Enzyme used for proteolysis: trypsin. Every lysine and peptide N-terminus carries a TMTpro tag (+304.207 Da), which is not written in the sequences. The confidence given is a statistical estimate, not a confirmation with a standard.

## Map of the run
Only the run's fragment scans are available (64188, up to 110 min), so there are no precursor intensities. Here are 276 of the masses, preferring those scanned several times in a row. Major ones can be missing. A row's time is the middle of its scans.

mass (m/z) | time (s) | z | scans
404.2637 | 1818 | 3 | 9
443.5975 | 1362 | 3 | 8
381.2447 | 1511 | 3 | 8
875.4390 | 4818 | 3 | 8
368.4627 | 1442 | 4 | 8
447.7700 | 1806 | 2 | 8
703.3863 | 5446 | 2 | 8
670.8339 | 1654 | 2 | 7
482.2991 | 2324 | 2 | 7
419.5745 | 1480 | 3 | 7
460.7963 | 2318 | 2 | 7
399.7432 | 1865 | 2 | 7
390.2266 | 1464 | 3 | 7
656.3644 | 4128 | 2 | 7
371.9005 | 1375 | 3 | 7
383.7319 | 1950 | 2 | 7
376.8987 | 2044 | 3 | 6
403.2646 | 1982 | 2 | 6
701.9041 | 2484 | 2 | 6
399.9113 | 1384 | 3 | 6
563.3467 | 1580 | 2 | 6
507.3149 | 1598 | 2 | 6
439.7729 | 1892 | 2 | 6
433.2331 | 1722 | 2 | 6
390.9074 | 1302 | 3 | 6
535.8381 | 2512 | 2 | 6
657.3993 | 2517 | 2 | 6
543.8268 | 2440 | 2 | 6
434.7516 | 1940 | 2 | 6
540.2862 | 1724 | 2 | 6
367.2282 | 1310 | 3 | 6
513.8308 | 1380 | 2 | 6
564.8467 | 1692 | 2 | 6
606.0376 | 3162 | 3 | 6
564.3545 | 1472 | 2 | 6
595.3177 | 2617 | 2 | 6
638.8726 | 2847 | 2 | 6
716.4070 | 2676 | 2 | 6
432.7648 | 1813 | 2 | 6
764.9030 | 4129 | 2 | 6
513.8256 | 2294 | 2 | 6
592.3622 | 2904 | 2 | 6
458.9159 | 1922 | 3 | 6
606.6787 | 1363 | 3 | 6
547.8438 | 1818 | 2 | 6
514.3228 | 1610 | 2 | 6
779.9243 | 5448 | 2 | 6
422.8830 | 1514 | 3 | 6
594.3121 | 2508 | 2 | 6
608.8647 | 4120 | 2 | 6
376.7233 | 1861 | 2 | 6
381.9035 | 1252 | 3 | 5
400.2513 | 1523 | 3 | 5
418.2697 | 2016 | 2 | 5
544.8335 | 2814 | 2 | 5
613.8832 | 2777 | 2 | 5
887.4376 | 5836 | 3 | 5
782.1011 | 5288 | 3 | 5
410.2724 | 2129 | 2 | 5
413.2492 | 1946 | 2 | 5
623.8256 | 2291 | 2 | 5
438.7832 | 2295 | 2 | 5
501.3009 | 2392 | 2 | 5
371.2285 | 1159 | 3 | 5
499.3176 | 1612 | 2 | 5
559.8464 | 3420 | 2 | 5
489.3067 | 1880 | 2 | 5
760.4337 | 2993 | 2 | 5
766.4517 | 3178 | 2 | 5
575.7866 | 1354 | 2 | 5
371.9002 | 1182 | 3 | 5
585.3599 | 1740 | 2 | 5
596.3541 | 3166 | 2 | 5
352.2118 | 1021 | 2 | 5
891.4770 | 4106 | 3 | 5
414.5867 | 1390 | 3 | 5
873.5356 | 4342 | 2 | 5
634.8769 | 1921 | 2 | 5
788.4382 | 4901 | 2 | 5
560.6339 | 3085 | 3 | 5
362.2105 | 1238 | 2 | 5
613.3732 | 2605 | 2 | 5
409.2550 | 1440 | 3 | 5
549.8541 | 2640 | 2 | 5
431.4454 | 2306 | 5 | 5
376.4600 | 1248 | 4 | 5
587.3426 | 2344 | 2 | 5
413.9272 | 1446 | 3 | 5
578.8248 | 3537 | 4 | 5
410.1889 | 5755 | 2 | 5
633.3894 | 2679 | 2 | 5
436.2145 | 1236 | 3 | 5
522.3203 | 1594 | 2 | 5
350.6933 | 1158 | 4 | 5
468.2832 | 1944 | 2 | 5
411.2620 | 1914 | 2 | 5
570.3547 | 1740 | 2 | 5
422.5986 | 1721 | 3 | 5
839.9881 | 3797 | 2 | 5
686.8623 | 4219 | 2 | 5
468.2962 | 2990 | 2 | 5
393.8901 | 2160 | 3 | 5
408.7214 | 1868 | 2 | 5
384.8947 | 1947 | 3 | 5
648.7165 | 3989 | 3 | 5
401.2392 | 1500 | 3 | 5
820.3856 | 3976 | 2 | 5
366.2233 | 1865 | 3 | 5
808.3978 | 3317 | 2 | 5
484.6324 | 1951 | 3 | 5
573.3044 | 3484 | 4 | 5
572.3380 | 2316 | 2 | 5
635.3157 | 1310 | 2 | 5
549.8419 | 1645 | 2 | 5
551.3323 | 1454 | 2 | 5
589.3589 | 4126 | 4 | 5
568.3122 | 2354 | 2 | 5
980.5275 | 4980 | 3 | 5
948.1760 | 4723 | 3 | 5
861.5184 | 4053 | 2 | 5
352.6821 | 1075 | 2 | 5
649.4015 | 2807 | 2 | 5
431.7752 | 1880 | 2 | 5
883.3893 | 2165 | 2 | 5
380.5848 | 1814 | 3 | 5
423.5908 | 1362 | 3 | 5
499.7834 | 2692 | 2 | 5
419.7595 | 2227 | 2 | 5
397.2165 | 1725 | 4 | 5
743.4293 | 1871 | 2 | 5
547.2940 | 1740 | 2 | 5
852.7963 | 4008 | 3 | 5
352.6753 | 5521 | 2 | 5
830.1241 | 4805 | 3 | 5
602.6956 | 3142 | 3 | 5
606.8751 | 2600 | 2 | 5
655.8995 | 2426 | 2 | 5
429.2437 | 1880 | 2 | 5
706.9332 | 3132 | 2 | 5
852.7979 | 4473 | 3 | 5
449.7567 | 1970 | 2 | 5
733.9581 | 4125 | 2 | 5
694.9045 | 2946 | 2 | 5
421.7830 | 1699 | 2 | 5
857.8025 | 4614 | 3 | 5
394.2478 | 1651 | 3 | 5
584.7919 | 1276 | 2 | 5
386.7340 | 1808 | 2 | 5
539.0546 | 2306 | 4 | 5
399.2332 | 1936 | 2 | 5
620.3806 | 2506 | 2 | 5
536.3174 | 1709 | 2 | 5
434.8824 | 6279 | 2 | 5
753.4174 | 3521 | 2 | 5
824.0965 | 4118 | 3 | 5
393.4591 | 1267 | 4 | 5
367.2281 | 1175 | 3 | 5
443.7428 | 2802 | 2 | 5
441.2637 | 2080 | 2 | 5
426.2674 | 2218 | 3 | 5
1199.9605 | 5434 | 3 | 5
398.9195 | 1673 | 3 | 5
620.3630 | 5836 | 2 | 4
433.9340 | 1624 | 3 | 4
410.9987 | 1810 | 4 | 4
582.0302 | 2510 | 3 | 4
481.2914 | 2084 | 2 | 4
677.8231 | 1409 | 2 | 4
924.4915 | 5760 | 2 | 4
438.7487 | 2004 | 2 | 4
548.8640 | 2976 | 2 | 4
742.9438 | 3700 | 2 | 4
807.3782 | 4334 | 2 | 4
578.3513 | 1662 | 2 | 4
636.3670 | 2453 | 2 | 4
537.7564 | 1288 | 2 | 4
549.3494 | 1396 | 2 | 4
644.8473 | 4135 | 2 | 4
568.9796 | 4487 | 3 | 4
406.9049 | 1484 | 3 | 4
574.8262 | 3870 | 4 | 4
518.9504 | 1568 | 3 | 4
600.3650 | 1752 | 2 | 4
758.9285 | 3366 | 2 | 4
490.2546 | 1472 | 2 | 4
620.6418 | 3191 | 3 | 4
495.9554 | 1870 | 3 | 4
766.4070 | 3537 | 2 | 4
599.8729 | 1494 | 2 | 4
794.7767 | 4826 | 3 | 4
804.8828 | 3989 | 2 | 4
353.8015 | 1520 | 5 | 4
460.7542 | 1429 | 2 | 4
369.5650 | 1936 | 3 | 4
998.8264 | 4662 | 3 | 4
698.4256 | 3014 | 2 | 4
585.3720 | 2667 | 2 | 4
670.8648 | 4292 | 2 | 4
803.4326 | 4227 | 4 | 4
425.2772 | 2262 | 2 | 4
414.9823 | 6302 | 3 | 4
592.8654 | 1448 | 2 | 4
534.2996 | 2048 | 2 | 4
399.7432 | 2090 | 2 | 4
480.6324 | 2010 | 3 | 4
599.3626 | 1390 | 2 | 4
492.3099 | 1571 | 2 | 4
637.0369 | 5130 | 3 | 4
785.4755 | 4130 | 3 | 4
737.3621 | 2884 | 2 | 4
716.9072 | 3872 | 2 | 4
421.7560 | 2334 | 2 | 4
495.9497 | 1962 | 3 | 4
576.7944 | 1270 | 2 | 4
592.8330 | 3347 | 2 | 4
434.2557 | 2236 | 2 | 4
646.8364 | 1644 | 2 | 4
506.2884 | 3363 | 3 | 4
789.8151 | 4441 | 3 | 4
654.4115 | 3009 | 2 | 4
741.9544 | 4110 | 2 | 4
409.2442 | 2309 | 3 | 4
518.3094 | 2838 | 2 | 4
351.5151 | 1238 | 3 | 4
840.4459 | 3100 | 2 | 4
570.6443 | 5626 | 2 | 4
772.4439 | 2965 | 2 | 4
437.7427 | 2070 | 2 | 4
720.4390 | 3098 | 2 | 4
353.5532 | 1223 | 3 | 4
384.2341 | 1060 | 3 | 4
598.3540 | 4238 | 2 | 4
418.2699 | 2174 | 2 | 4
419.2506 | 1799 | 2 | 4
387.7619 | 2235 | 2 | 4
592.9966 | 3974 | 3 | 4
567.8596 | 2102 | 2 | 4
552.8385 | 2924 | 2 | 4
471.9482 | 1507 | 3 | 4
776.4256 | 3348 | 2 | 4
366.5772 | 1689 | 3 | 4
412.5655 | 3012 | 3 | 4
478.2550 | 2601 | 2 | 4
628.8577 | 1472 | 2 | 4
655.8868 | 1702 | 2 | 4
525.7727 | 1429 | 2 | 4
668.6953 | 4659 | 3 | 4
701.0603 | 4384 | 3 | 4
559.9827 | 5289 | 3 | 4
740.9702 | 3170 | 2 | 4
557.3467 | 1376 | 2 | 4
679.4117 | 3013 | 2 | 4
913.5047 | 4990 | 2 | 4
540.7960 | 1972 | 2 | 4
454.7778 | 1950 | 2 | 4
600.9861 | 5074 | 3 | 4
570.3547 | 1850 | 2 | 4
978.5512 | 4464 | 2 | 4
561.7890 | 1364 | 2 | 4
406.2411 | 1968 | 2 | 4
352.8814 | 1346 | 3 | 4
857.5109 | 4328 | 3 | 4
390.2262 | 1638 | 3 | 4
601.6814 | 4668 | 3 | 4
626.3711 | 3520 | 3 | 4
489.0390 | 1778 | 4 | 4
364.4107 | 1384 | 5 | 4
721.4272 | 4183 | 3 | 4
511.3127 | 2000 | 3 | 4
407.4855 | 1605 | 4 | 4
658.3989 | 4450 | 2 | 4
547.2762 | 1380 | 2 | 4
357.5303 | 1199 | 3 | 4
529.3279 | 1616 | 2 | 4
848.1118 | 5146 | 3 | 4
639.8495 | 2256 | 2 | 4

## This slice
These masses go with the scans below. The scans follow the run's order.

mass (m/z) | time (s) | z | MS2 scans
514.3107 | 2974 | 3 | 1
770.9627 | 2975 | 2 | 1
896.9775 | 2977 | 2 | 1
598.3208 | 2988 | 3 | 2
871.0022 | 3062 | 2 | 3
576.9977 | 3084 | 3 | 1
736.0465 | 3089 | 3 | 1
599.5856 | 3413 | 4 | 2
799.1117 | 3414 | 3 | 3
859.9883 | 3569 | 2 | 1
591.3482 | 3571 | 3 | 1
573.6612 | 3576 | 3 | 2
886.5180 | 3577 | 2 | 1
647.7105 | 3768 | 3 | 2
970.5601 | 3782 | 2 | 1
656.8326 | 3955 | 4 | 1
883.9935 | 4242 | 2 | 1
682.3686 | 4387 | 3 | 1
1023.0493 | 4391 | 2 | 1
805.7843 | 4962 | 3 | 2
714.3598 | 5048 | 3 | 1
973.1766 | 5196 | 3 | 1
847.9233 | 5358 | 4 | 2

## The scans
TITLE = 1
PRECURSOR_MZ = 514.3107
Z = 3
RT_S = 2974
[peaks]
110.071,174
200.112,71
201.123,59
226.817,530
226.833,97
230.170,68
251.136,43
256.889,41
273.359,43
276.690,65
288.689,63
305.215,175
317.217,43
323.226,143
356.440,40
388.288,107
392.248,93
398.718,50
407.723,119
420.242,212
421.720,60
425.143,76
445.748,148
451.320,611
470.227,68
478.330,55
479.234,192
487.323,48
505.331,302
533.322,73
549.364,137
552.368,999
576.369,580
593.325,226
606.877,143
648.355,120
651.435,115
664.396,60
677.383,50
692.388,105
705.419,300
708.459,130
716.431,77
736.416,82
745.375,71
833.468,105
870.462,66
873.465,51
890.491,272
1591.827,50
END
Peak identities: y1 +K at 451.320; y2 +T at 552.368; y2++ at 276.690; y3 +V at 651.435; y4 +G at 708.459; b1 +S at 392.248; b2 +L at 505.331; b3 +A at 576.369; b5 +EQ at 833.468; b6 +G at 890.491; y3-H2O++ at 317.217; b2-H2O at 487.323; b6-NH3 at 873.465; VT internal at 201.123; intact tag at 305.215
Assignment: SLAEQGVTK (confidence 99%)

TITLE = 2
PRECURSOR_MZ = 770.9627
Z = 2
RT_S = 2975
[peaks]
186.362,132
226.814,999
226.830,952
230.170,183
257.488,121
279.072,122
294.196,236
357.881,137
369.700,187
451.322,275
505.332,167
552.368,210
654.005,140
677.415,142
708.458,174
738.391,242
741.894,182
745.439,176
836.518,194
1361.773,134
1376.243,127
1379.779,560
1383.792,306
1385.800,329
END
The same neutral mass as scan 1, at another charge and at about the same time. Recurring here: that scan's b2, y1, y2 and y4.
Peak identities: y1 +K at 451.322; y2 +T at 552.368; y4 +GV at 708.458; y5 +Q at 836.518; b2 +SL at 505.332
Assignment: SLAEQGVTK (confidence 99%)

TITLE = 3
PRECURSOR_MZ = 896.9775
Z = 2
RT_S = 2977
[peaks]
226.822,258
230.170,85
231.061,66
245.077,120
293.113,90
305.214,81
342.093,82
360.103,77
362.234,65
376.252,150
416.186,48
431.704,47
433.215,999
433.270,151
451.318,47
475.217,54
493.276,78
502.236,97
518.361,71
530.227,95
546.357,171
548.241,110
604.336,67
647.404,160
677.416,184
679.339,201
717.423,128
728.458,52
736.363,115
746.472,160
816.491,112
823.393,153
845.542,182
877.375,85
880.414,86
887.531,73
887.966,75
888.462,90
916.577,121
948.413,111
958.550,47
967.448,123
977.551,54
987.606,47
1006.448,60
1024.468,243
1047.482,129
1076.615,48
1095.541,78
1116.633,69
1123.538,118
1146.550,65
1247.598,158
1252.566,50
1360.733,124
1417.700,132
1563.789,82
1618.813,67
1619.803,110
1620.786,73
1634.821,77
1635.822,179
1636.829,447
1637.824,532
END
Peak identities: y4 at 433.215; y5 +N[Deamidated] at 548.241; y9 at 877.375; y10 +A at 948.413; y11 +V at 1047.482; y12 +V at 1146.550; y13 +T at 1247.598; y15 +GI at 1417.700; b1 +A at 376.252; b2 +G at 433.270; b3 +I at 546.357; b4 +T at 647.404; b5 +V at 746.472; b6 +V at 845.542; b7 +A at 916.577; b12 at 1360.733; y4-NH3 at 416.186; y5-H2O at 530.227; b5-H2O at 728.458; a3 at 518.361; prec-H2O++ at 887.966; prec-NH3++ at 888.462; intact tag at 305.214
Assignment: AGITVVAASGNN[Deamidated]GSNR (confidence 99%)

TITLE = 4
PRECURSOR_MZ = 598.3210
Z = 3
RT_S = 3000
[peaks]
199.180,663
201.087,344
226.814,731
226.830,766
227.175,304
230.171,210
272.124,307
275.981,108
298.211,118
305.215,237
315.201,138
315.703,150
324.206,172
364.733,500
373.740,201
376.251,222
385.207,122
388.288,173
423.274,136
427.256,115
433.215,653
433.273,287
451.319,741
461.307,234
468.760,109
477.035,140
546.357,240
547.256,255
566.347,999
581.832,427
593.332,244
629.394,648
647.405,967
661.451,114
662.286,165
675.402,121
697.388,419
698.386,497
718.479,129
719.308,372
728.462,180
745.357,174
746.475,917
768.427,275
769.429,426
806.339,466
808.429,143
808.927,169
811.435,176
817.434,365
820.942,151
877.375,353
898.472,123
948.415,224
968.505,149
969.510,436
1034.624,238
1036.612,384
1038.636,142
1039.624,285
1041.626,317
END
The same neutral mass as scan 3, at another charge and at about the same time. The peaks in common include that scan's b1, b2, b3, b4, b5, y4, y9 and y10.
Peak identities: y4 at 433.215; y6 +NN[Deamidated] at 662.286; y7 +G at 719.308; y8 +S at 806.339; y9 +A at 877.375; y10 +A at 948.415; b1 +A at 376.251; b2 +G at 433.273; b3 +I at 546.357; b4 +T at 647.405; b5 +V at 746.475; b4-H2O at 629.394; b5-H2O at 728.462; a5 at 718.479; intact tag at 305.215
Assignment: AGITVVAASGNN[Deamidated]GSNR (confidence 75%); else AGITVVAASGN[Deamidated]NGSNR (confidence 20%)

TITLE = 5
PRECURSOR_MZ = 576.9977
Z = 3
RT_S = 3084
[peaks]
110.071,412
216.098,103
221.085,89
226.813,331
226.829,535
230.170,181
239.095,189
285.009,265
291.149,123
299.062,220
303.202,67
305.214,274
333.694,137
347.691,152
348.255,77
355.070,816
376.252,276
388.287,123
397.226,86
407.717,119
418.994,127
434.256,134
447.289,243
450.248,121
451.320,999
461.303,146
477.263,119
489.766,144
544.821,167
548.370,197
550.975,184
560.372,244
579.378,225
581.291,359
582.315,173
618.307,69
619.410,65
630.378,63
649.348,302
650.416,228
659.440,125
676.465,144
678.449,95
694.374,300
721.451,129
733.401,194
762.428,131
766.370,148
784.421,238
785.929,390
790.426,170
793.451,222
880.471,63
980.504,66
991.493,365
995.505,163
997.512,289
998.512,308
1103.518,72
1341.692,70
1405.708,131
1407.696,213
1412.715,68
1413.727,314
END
Peak identities: y1 +K at 451.320; y2 +Q at 579.378; y3 +A at 650.416; y4 +A at 721.451; b2 +M[Oxidation]E at 581.291; b3 +L at 694.374; b4 +V at 793.451; b5 +S at 880.471; b3-CH4SO at 630.378; intact tag at 305.214
Assignment: M[Oxidation]ELVSQAAQK (confidence 98%)

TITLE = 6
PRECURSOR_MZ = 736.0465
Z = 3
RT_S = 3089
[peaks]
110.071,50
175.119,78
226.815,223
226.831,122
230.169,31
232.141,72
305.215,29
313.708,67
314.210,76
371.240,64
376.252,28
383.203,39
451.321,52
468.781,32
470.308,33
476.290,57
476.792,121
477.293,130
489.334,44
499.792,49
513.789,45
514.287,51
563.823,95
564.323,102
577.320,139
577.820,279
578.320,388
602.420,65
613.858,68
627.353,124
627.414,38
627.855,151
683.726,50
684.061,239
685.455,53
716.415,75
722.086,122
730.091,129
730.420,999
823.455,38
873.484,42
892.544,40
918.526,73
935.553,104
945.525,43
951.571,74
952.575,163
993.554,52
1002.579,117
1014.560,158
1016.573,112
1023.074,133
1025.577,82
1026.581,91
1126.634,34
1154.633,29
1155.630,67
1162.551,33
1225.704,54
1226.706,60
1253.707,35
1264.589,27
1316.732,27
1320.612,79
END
Peak identities: y1 +R at 175.119; y10 at 1162.551; y12 +GT at 1320.612; b1 +A at 376.252; b2 +L at 489.334; b3 +L at 602.420; y3-NH3 at 383.203; b4-CH4SO at 685.455; b7-H2O at 1026.581; b7-H2O++ at 513.789; b8-H2O at 1155.630; b8-H2O++ at 578.320; imm(H) at 110.071; intact tag at 305.215; b7-H2O++ isotope at 514.287
Assignment: ALLM[Oxidation]HGTEGEVYANPQR (confidence 90%)

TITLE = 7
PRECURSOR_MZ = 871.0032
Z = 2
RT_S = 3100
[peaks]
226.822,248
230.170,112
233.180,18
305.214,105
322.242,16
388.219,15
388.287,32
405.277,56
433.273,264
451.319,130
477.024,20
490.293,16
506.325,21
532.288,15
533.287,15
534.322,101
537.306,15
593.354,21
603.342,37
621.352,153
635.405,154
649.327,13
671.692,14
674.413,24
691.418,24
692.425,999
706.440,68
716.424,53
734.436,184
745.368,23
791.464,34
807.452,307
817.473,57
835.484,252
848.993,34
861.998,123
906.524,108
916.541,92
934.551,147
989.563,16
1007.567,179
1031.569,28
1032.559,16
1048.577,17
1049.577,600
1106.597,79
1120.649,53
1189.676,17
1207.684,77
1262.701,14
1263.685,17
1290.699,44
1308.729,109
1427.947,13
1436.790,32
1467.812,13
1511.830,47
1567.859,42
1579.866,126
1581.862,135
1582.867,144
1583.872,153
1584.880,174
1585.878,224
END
Peak identities: y1 +K at 451.319; y3 +PS at 635.405; y4 +G at 692.425; y5 +N[Deamidated] at 807.452; y6 +V at 906.524; y7 +T at 1007.567; y8 +L at 1120.649; y9 +S at 1207.684; y10 +T at 1308.729; b1 +Q at 433.273; b2 +T at 534.322; b3 +S at 621.352; b4 +L at 734.436; b5 +T at 835.484; b6 +V at 934.551; b7 +N[Deamidated] at 1049.577; b8 +G at 1106.597; y4-H2O at 674.413; y7-H2O at 989.563; y9-H2O at 1189.676; b3-H2O at 603.342; b4-H2O at 716.424; b5-H2O at 817.473; b6-H2O at 916.541; b7-H2O at 1031.569; b7-NH3 at 1032.559; a1 at 405.277; a2 at 506.325; a3 at 593.354; a4 at 706.440; prec-H2O++ at 861.998; intact tag at 305.214
Assignment: QTSLTVN[Deamidated]GPSK (confidence 99%)

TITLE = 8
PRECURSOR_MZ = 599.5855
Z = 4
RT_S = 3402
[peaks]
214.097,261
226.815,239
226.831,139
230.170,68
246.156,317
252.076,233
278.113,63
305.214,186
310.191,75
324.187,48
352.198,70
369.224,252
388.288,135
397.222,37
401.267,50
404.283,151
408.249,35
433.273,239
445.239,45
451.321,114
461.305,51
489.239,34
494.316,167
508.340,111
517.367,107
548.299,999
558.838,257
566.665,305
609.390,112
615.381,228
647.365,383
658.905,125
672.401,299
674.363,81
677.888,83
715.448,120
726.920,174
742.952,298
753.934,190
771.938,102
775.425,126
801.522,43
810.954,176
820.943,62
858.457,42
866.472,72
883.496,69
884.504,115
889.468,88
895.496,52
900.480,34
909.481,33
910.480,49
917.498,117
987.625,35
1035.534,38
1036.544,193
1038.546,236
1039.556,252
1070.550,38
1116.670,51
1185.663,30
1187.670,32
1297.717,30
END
Peak identities: y3 +PPR at 369.224; y4 +K at 801.522; y4++ at 401.267; y6 +SV at 987.625; y6++ at 494.316; y7 +E at 1116.670; y7++ at 558.838; y8++ +L at 615.381; y9++ +N at 672.401; y10++ +Y at 753.934; y11++ +N at 810.954; b1 +Q at 433.273; b2 +D at 548.299; b3 +V at 647.365; b4 +Q at 775.425; b5 +N at 889.468; y3-NH3 at 352.198; y12-NH3++ at 866.472; NY internal at 278.113; intact tag at 305.214
Assignment: QDVQNYNLESVKPPR (confidence 99%)

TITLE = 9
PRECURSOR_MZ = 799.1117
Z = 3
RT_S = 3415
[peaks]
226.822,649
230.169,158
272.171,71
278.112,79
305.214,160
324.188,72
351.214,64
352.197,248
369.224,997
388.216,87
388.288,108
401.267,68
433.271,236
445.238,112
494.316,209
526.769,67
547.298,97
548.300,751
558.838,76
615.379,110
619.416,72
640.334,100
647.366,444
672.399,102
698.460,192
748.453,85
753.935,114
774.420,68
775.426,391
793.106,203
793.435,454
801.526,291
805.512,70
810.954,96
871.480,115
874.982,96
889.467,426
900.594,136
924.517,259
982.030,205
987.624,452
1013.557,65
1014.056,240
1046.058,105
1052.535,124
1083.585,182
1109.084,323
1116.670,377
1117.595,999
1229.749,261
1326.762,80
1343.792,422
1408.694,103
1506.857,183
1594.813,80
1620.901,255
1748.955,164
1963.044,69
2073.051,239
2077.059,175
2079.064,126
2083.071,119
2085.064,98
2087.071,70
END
Same neutral mass as scan 8, in a different charge state and at about the same time. Shared peaks include that scan's y6, y6++, y7, y7++, y8++, y9++, y10++ and y11++.
Peak identities: y2 +PR at 272.171; y3 +P at 369.224; y4 +K at 801.526; y4++ at 401.267; y5 +V at 900.594; y6 +S at 987.624; y6++ at 494.316; y7 +E at 1116.670; y7++ at 558.838; y8 +L at 1229.749; y8++ at 615.379; y9 +N at 1343.792; y9++ at 672.399; y10 +Y at 1506.857; y10++ at 753.935; y11 +N at 1620.901; y11++ at 810.954; y12 +Q at 1748.955; y12++ at 874.982; y13++ +V at 924.517; y14 +D at 1963.044; y14++ at 982.030; b1 +Q at 433.271; b2 +D at 548.300; b3 +V at 647.366; b4 +Q at 775.426; b5 +N at 889.467; b6 +Y at 1052.535; b9 +NLE at 1408.694; b11 +SV at 1594.813; b12++ +K at 1014.056; y3-H2O at 351.214; y3-NH3 at 352.197; y9-NH3 at 1326.762; prec-H2O+++ at 793.106; prec-NH3+++ at 793.435; NY internal at 278.112; ESVK internal at 748.453; intact tag at 305.214
Assignment: QDVQNYNLESVKPPR (confidence 99%)

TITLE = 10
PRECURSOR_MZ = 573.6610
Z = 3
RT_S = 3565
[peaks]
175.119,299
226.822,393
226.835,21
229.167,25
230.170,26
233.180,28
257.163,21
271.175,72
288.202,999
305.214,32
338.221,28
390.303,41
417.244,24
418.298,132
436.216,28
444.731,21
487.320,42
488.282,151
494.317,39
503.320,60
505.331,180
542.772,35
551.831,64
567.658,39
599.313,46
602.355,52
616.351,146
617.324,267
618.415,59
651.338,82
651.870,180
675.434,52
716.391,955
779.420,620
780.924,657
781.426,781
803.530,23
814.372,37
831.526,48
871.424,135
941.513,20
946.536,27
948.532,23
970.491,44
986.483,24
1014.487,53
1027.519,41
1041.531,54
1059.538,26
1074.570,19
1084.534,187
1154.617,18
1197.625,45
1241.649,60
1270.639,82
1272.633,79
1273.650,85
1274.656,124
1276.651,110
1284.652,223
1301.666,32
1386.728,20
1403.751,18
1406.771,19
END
Peak identities: y1 +R at 175.119; y2 +I at 288.202; y3 +E at 417.244; y4 +A at 488.282; y5 +E at 617.324; y7++ +RD at 444.731; y12++ at 651.338; b1 +I at 418.298; b2 +S at 505.331; b3 +L at 618.415; b4 +G at 675.434; b6 +GV at 831.526; b7++ +R at 494.317; b8++ +D at 551.831; b9++ +E at 616.351; b10++ +A at 651.870; b11++ +E at 716.391; y2-NH3 at 271.175; y5-H2O at 599.313; y7-NH3 at 871.424; y7-NH3++ at 436.216; y8-NH3 at 970.491; y9-NH3 at 1027.519; y10-NH3 at 1084.534; y10-NH3++ at 542.772; y11-NH3 at 1197.625; y12-NH3 at 1284.652; b2-H2O at 487.320; a1 at 390.303; a6 at 803.530; prec-H2O+++ at 567.658; intact tag at 305.214
Assignment: ISLGGVRDEAEIR (confidence 99%)

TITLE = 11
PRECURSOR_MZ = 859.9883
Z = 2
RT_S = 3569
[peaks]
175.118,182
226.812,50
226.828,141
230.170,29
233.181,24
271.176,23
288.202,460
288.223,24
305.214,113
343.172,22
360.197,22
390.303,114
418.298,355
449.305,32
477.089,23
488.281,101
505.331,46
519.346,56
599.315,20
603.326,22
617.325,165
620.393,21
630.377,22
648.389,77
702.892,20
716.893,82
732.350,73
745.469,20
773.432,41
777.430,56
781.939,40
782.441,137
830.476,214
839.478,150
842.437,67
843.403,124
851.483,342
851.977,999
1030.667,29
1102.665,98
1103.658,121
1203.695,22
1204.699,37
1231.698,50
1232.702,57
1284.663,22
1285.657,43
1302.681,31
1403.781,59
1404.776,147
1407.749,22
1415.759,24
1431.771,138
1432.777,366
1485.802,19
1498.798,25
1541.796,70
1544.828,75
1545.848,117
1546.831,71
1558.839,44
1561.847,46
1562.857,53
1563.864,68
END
The same neutral mass as scan 10, at another charge and at about the same time. Shared peaks include scan 10's b1, b2, y1, y2, y4 and y5.
Peak identities: y1 +R at 175.118; y2 +I at 288.202; y4 +AE at 488.281; y5 +E at 617.325; y6 +D at 732.350; b1 +I at 418.298; b2 +S at 505.331; b9 at 1231.698; b11 +AE at 1431.771; y2-NH3 at 271.176; y5-H2O at 599.315; y12-NH3 at 1284.663; a1 at 390.303; a9 at 1203.695; a11 at 1403.781; prec-NH3++ at 851.483; intact tag at 305.214; b9 isotope at 1232.702
Assignment: ISLGGVRDEAEIR (confidence 99%)

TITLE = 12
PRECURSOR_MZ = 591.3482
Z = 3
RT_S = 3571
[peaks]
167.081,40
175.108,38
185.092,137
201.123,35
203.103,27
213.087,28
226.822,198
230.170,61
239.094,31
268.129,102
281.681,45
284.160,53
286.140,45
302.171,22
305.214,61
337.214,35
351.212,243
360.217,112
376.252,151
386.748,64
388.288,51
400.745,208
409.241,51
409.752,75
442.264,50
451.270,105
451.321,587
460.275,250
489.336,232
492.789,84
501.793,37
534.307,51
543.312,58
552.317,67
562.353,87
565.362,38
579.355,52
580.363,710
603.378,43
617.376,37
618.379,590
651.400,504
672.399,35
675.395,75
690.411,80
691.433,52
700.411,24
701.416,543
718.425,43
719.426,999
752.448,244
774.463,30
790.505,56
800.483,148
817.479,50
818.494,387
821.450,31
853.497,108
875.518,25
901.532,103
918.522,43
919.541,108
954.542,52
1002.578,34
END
Peak identities: y1 +K at 451.321; y2 +E at 580.363; y3 +A at 651.400; y4 +T at 752.448; y5 +T at 853.497; y6 +T at 954.542; b1 +A at 376.252; b2 +L at 489.336; b3 +E at 618.379; b4 +T at 719.426; b5 +V at 818.494; b6 +T at 919.541; y2-H2O at 562.353; y2-H2O++ at 281.681; b4-H2O at 701.416; b5-H2O at 800.483; b6-H2O at 901.532; b7-H2O at 1002.578; a4 at 691.433; a5 at 790.505; TT-CO internal at 175.108; TT-H2O internal at 185.092; TV internal at 201.123; TT internal at 203.103; TVT-H2O internal at 284.160; TVT internal at 302.171; intact tag at 305.214
Assignment: ALETVTTTAEK (confidence 99%)

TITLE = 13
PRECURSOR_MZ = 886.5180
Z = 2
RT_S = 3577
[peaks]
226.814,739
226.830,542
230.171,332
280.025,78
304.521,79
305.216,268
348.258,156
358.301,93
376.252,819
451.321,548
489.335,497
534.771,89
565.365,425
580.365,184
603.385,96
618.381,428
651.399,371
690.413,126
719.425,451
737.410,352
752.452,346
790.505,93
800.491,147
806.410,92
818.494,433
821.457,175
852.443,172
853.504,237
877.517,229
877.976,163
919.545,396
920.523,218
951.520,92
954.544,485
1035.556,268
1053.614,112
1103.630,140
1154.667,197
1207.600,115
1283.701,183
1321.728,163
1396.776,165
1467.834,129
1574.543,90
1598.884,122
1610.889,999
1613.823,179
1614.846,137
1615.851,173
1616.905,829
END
The same neutral mass as scan 12, at another charge and at about the same time. Shared peaks include scan 12's b5, b6, y1, y2, y3, y4, y5 and y6.
Peak identities: y1 +K at 451.321; y2 +E at 580.365; y3 +A at 651.399; y4 +T at 752.452; y5 +T at 853.504; y6 +T at 954.544; y7 +V at 1053.614; y8 +T at 1154.667; y9 +E at 1283.701; y10 +L at 1396.776; b1 +A at 376.252; b2 +L at 489.335; b3 +E at 618.381; b4 +T at 719.425; b5 +V at 818.494; b6 +T at 919.545; b10 at 1321.728; b5-H2O at 800.491; b8-H2O at 1103.630; a1 at 348.258; a5 at 790.505; prec-H2O++ at 877.517; intact tag at 305.216
Assignment: ALETVTTTAEK (confidence 99%)

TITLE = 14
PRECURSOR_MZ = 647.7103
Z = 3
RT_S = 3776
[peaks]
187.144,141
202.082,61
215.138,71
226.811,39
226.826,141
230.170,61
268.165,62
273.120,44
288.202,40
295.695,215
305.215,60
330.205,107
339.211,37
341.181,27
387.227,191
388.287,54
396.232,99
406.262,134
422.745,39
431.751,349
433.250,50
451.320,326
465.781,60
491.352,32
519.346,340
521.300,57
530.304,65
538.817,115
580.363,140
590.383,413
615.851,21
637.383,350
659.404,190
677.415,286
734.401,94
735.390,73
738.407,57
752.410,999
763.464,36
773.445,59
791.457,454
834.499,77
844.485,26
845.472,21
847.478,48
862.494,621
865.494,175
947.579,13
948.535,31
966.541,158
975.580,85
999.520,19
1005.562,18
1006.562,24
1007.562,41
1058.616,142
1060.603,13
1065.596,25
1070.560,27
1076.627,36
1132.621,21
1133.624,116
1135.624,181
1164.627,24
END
Peak identities: y1 +K at 451.320; y2 +E at 580.363; y3 +G at 637.383; y4 +N[Deamidated] at 752.410; y5 +I at 865.494; y5++ at 433.250; y6 +T at 966.541; b1 +T at 406.262; b2 +I at 519.346; b3 +A at 590.383; b4 +S at 677.415; b5 +N at 791.457; b6 +A at 862.494; b7 +I at 975.580; b8 +T at 1076.627; y4-H2O at 734.401; y4-NH3 at 735.390; y5-H2O at 847.478; y6-H2O at 948.535; b4-H2O at 659.404; b5-H2O at 773.445; b6-H2O at 844.485; b6-NH3 at 845.472; b8-H2O at 1058.616; a2 at 491.352; a5 at 763.464; a6 at 834.499; a7 at 947.579; IT-CO internal at 187.144; SN internal at 202.082; IT internal at 215.138; ASN internal at 273.120; intact tag at 305.215
Assignment: TIASNAITIN[Deamidated]GEK (confidence 99%)

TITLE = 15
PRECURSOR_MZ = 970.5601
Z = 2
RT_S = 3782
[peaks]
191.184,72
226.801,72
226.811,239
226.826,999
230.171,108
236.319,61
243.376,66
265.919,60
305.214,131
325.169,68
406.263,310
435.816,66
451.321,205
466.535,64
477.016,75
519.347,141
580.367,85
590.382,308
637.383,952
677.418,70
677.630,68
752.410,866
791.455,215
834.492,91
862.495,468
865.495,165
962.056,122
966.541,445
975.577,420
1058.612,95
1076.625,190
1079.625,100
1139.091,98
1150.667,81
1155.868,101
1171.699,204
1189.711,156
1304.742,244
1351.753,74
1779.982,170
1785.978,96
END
Relative to scan 14, the neutral mass is about 1.00 Da lighter. Recurring here: scan 14's b4, b5, b6, b7, b8, y1, y2 and y3.
Peak identities: y1 +K at 451.321; y2 +E at 580.367; y3 +G at 637.383; b1 +T at 406.263; b2 +I at 519.347; b3 +A at 590.382; b4 +S at 677.418; b5 +N at 791.455; b6 +A at 862.495; b7 +I at 975.577; b8 +T at 1076.625; b9 +I at 1189.711; b8-H2O at 1058.612; b9-H2O at 1171.699; prec-NH3++ at 962.056; intact tag at 305.214
Assignment: TIASNAITINGEK (confidence 90%)

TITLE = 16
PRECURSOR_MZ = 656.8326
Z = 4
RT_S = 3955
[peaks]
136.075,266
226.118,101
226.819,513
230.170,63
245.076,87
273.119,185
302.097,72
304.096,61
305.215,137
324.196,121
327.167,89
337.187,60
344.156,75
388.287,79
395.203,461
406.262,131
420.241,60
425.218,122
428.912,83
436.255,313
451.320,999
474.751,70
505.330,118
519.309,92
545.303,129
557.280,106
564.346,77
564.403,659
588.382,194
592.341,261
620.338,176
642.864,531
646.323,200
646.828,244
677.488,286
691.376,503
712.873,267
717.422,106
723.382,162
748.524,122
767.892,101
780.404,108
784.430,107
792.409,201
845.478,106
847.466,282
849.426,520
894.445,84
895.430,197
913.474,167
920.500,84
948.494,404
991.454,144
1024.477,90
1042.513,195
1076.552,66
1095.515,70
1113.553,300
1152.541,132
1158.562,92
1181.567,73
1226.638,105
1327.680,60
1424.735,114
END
Peak identities: y1 +K at 451.320; y2 +H at 588.382; y3 +E at 717.422; y4 +Q at 845.478; y8++ at 642.864; y8+++ at 428.912; b1 +T at 406.262; b2 +W at 592.341; b3 +M at 723.382; b4 +G at 780.404; b5 +D at 895.430; b6 +E at 1024.477; b7 +A at 1095.515; y11-NH3++ at 792.409; a2 at 564.346; GDE internal at 302.097; MGD internal at 304.096; PQT internal at 327.167; intact tag at 305.215
Assignment: TWMGDEANMPQTLQEHK (confidence 99%)

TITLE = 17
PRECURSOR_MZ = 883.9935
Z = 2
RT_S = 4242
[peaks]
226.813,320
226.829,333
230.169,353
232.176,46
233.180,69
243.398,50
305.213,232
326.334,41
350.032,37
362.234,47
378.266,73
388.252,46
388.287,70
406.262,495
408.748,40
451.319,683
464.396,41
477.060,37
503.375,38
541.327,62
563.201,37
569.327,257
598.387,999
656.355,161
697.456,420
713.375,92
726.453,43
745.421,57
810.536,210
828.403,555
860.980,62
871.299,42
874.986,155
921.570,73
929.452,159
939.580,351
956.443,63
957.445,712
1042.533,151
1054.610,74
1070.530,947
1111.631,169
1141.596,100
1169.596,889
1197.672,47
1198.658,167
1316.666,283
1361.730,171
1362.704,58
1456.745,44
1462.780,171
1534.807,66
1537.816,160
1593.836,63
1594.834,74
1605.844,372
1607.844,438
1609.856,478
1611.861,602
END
Peak identities: y1 +K at 451.319; y2 +F at 598.387; y3 +V at 697.456; y4 +L at 810.536; y5 +E at 939.580; y6 +D at 1054.610; y7 +G at 1111.631; y8 +S at 1198.658; y9 +Y at 1361.730; b1 +T at 406.262; b2 +Y at 569.327; b3 +S at 656.355; b4 +G at 713.375; b5 +D at 828.403; b6 +E at 957.445; b7 +L at 1070.530; b8 +V at 1169.596; b9 +F at 1316.666; y5-H2O at 921.570; a1 at 378.266; a2 at 541.327; a6 at 929.452; a7 at 1042.533; a8 at 1141.596; prec-H2O++ at 874.986; intact tag at 305.213
Assignment: TYSGDELVFK (confidence 99%)

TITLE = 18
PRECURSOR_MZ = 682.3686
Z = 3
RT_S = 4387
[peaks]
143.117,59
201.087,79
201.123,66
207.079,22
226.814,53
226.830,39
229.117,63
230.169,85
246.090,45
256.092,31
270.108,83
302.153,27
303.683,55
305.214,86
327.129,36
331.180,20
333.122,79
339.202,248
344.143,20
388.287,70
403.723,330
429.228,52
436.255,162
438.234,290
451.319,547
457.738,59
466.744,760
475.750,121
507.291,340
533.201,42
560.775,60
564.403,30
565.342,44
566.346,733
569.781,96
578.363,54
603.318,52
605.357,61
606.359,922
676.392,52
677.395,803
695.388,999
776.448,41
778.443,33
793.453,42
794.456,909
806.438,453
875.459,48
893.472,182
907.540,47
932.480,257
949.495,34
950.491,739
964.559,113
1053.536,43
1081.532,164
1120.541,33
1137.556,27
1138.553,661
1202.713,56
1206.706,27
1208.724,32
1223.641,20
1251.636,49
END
Peak identities: y1 +K at 451.319; y2 +D at 566.346; y3 +E at 695.388; y4 +V at 794.456; y5 +I at 907.540; y6 +G at 964.559; b1 +M at 436.255; b2 +A at 507.291; b3 +V at 606.359; b4 +A at 677.395; b5 +E at 806.438; b6 +S at 893.472; b7 +G at 950.491; b8 +M at 1081.532; b9 +G at 1138.553; b10 +I at 1251.636; y4-H2O at 776.448; b6-H2O at 875.459; b7-H2O at 932.480; b9-H2O at 1120.541; a3 at 578.363; a5 at 778.443; a8 at 1053.536; a10 at 1223.641; AE internal at 201.087; VE-CO internal at 201.123; VE internal at 229.117; GMG internal at 246.090; MGI internal at 302.153; SGMG internal at 333.122; VED internal at 344.143; intact tag at 305.214
Assignment: MAVAESGMGIVEDK (confidence 99%)

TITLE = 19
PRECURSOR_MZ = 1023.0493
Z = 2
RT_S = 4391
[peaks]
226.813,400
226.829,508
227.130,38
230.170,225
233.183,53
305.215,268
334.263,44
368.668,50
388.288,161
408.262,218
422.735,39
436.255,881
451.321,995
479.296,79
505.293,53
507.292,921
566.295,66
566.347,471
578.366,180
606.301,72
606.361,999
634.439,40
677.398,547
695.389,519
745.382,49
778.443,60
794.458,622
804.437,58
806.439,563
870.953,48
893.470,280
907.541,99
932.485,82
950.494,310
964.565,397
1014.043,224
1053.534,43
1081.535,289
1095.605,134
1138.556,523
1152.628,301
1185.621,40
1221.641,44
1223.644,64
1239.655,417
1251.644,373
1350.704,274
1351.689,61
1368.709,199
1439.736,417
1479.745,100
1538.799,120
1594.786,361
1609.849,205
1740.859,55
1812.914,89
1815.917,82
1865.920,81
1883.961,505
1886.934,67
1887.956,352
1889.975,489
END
Same neutral mass as scan 18, in a different charge state and at about the same time. Recurring here: that scan's b9, b10, y1, y2, y3, y4, y5 and y6.
Peak identities: y1 +K at 451.321; y2 +D at 566.347; y3 +E at 695.389; y4 +V at 794.458; y5 +I at 907.541; y6 +G at 964.565; y7 +M at 1095.605; y8 +G at 1152.628; y9 +S at 1239.655; y10 +E at 1368.709; y11 +A at 1439.736; y12 +V at 1538.799; y13 +A at 1609.849; b1 +M at 436.255; b2 +A at 507.292; b3 +V at 606.361; b4 +A at 677.398; b5 +E at 806.439; b6 +S at 893.470; b7 +G at 950.494; b8 +M at 1081.535; b9 +G at 1138.556; b10 +I at 1251.644; b11 +V at 1350.704; b12 +E at 1479.745; b13 +D at 1594.786; y9-H2O at 1221.641; b7-H2O at 932.485; a1 at 408.262; a2 at 479.296; a3 at 578.366; a5 at 778.443; a8 at 1053.534; a10 at 1223.644; prec-H2O++ at 1014.043; intact tag at 305.215
Assignment: MAVAESGMGIVEDK (confidence 99%)

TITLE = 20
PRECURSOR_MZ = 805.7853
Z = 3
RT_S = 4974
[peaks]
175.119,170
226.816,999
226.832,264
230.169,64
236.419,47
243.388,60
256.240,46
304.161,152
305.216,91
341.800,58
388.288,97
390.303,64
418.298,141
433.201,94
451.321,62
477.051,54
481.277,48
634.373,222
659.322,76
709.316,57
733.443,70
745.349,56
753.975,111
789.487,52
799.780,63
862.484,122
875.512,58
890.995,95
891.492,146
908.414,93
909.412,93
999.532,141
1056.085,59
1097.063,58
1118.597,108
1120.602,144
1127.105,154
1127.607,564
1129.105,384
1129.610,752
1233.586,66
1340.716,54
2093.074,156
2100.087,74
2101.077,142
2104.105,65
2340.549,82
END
Peak identities: y1 +R at 175.119; y2 +E at 304.161; y3 +E at 433.201; y5 +FE at 709.316; y7 +AQ at 908.414; y8 +K at 1340.716; y12++ at 890.995; b1 +I at 418.298; b3 +TD at 634.373; b4 +V at 733.443; b5 +E at 862.484; b8++ +VLK at 753.975; b9++ +A at 789.487; b13++ at 1056.085; b14++ +E at 1120.602; a1 at 390.303; prec-NH3+++ at 799.780; intact tag at 305.216; y12++ isotope at 891.492; y7 isotope at 909.412
Assignment: ITDVEVLKAQFEEER isolated at M+1 (confidence 99%)

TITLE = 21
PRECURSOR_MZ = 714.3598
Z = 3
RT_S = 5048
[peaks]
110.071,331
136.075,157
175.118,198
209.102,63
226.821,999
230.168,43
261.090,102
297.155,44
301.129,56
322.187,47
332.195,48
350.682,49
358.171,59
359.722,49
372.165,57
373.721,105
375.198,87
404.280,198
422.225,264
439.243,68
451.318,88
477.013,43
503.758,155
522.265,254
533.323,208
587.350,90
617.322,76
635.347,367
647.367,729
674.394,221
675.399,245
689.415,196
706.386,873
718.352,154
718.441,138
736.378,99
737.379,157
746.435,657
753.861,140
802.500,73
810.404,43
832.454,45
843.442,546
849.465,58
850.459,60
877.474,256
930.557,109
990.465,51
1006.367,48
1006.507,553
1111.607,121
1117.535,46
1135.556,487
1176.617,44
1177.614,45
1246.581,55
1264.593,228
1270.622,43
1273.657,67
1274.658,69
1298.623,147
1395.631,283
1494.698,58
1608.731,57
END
Peak identities: y1 +R at 175.118; y3 +AE at 375.198; y4 +F at 522.265; y5 +I at 635.347; y6 +A at 706.386; y7 +H at 843.442; y7++ at 422.225; y8++ +Y at 503.758; y10 +EE at 1264.593; y11 +M at 1395.631; y12 +V at 1494.698; y13 +N at 1608.731; b1 +V at 404.280; b2 +E at 533.323; b3 +N at 647.367; b4 +V at 746.435; b5 +M at 877.474; b6 +E at 1006.507; b7 +E at 1135.556; b8 +Y at 1298.623; b10++ +HA at 753.861; b11++ +I at 810.404; y3-NH3 at 358.171; y10-H2O at 1246.581; a4 at 718.441; a8 at 1270.622; HA internal at 209.102; ME internal at 261.090; YH internal at 301.129; HAI internal at 322.187; AIF internal at 332.195; YHA internal at 372.165; imm(H) at 110.071; imm(Y) at 136.075
Assignment: VENVMEEYHAIFAER (confidence 99%)

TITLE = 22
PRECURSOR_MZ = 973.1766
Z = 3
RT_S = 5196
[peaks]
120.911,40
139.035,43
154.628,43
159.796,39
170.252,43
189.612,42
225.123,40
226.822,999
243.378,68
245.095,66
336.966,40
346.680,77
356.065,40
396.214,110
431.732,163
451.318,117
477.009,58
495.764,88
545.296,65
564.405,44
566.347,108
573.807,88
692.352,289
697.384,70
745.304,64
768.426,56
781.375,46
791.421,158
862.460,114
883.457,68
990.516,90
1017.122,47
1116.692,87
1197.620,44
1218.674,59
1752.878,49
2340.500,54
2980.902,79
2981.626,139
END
Peak identities: no ion series assigned
Assignment: none found

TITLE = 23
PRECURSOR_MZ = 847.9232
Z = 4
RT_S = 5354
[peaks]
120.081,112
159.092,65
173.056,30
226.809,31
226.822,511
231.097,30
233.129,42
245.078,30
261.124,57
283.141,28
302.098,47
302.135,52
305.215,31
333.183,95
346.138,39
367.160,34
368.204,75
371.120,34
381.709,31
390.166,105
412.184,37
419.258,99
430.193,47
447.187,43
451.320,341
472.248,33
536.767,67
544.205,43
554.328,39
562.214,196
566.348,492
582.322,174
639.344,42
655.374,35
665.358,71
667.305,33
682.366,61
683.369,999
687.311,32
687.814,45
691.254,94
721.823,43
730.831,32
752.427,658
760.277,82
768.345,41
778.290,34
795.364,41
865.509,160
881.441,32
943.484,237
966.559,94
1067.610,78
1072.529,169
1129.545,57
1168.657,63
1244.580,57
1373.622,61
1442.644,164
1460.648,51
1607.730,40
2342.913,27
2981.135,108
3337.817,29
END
Peak identities: y1 +K at 451.320; y2 +D at 566.348; y3 +W at 752.427; y4 +L at 865.509; y5 +T at 966.559; y6 +T at 1067.610; y7 +T at 1168.657; b1 +N at 419.258; b2 +Y at 582.322; b3 +T at 683.369; b5 +PY at 943.484; b6 +E at 1072.529; b7 +G at 1129.545; b8 +D at 1244.580; b9 +E at 1373.622; b10 +S at 1460.648; b11 +F at 1607.730; y3-NH3++ at 368.204; b3-H2O at 665.358; b10-H2O at 1442.644; a2 at 554.328; a3 at 655.374; GD internal at 173.056; TE internal at 231.097; PY-CO internal at 233.129; DE internal at 245.078; PY internal at 261.124; EGD internal at 302.098; ATE internal at 302.135; PYE internal at 390.166; PYEG internal at 447.187; PYEGD internal at 562.214; PYEGDE internal at 691.254; imm(F) at 120.081; imm(W) at 159.092; intact tag at 305.215
Assignment: NYTPYEGDESFLAGATEATTTLWDK (confidence 99%)

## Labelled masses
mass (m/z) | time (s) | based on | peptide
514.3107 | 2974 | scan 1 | SLAEQGVTK
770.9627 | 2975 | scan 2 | SLAEQGVTK
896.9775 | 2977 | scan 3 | AGITVVAASGNN[Deamidated]GSNR
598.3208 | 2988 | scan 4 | AGITVVAASGNN[Deamidated]GSNR (site uncertain)
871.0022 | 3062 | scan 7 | QTSLTVN[Deamidated]GPSK
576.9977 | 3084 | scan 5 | M[Oxidation]ELVSQAAQK
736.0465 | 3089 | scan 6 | ALLM[Oxidation]HGTEGEVYANPQR
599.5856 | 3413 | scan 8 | QDVQNYNLESVKPPR
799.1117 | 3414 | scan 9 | QDVQNYNLESVKPPR
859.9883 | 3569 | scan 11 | ISLGGVRDEAEIR
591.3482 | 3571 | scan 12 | ALETVTTTAEK
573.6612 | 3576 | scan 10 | ISLGGVRDEAEIR
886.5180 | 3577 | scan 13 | ALETVTTTAEK
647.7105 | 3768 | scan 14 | TIASNAITIN[Deamidated]GEK
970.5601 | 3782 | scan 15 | TIASNAITINGEK
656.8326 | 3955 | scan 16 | TWMGDEANMPQTLQEHK
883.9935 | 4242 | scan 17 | TYSGDELVFK
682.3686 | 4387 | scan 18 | MAVAESGMGIVEDK
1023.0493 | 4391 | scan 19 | MAVAESGMGIVEDK
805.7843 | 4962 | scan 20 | ITDVEVLKAQFEEER isolated at M+1
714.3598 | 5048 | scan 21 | VENVMEEYHAIFAER
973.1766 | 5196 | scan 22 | no label
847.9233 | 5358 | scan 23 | NYTPYEGDESFLAGATEATTTLWDK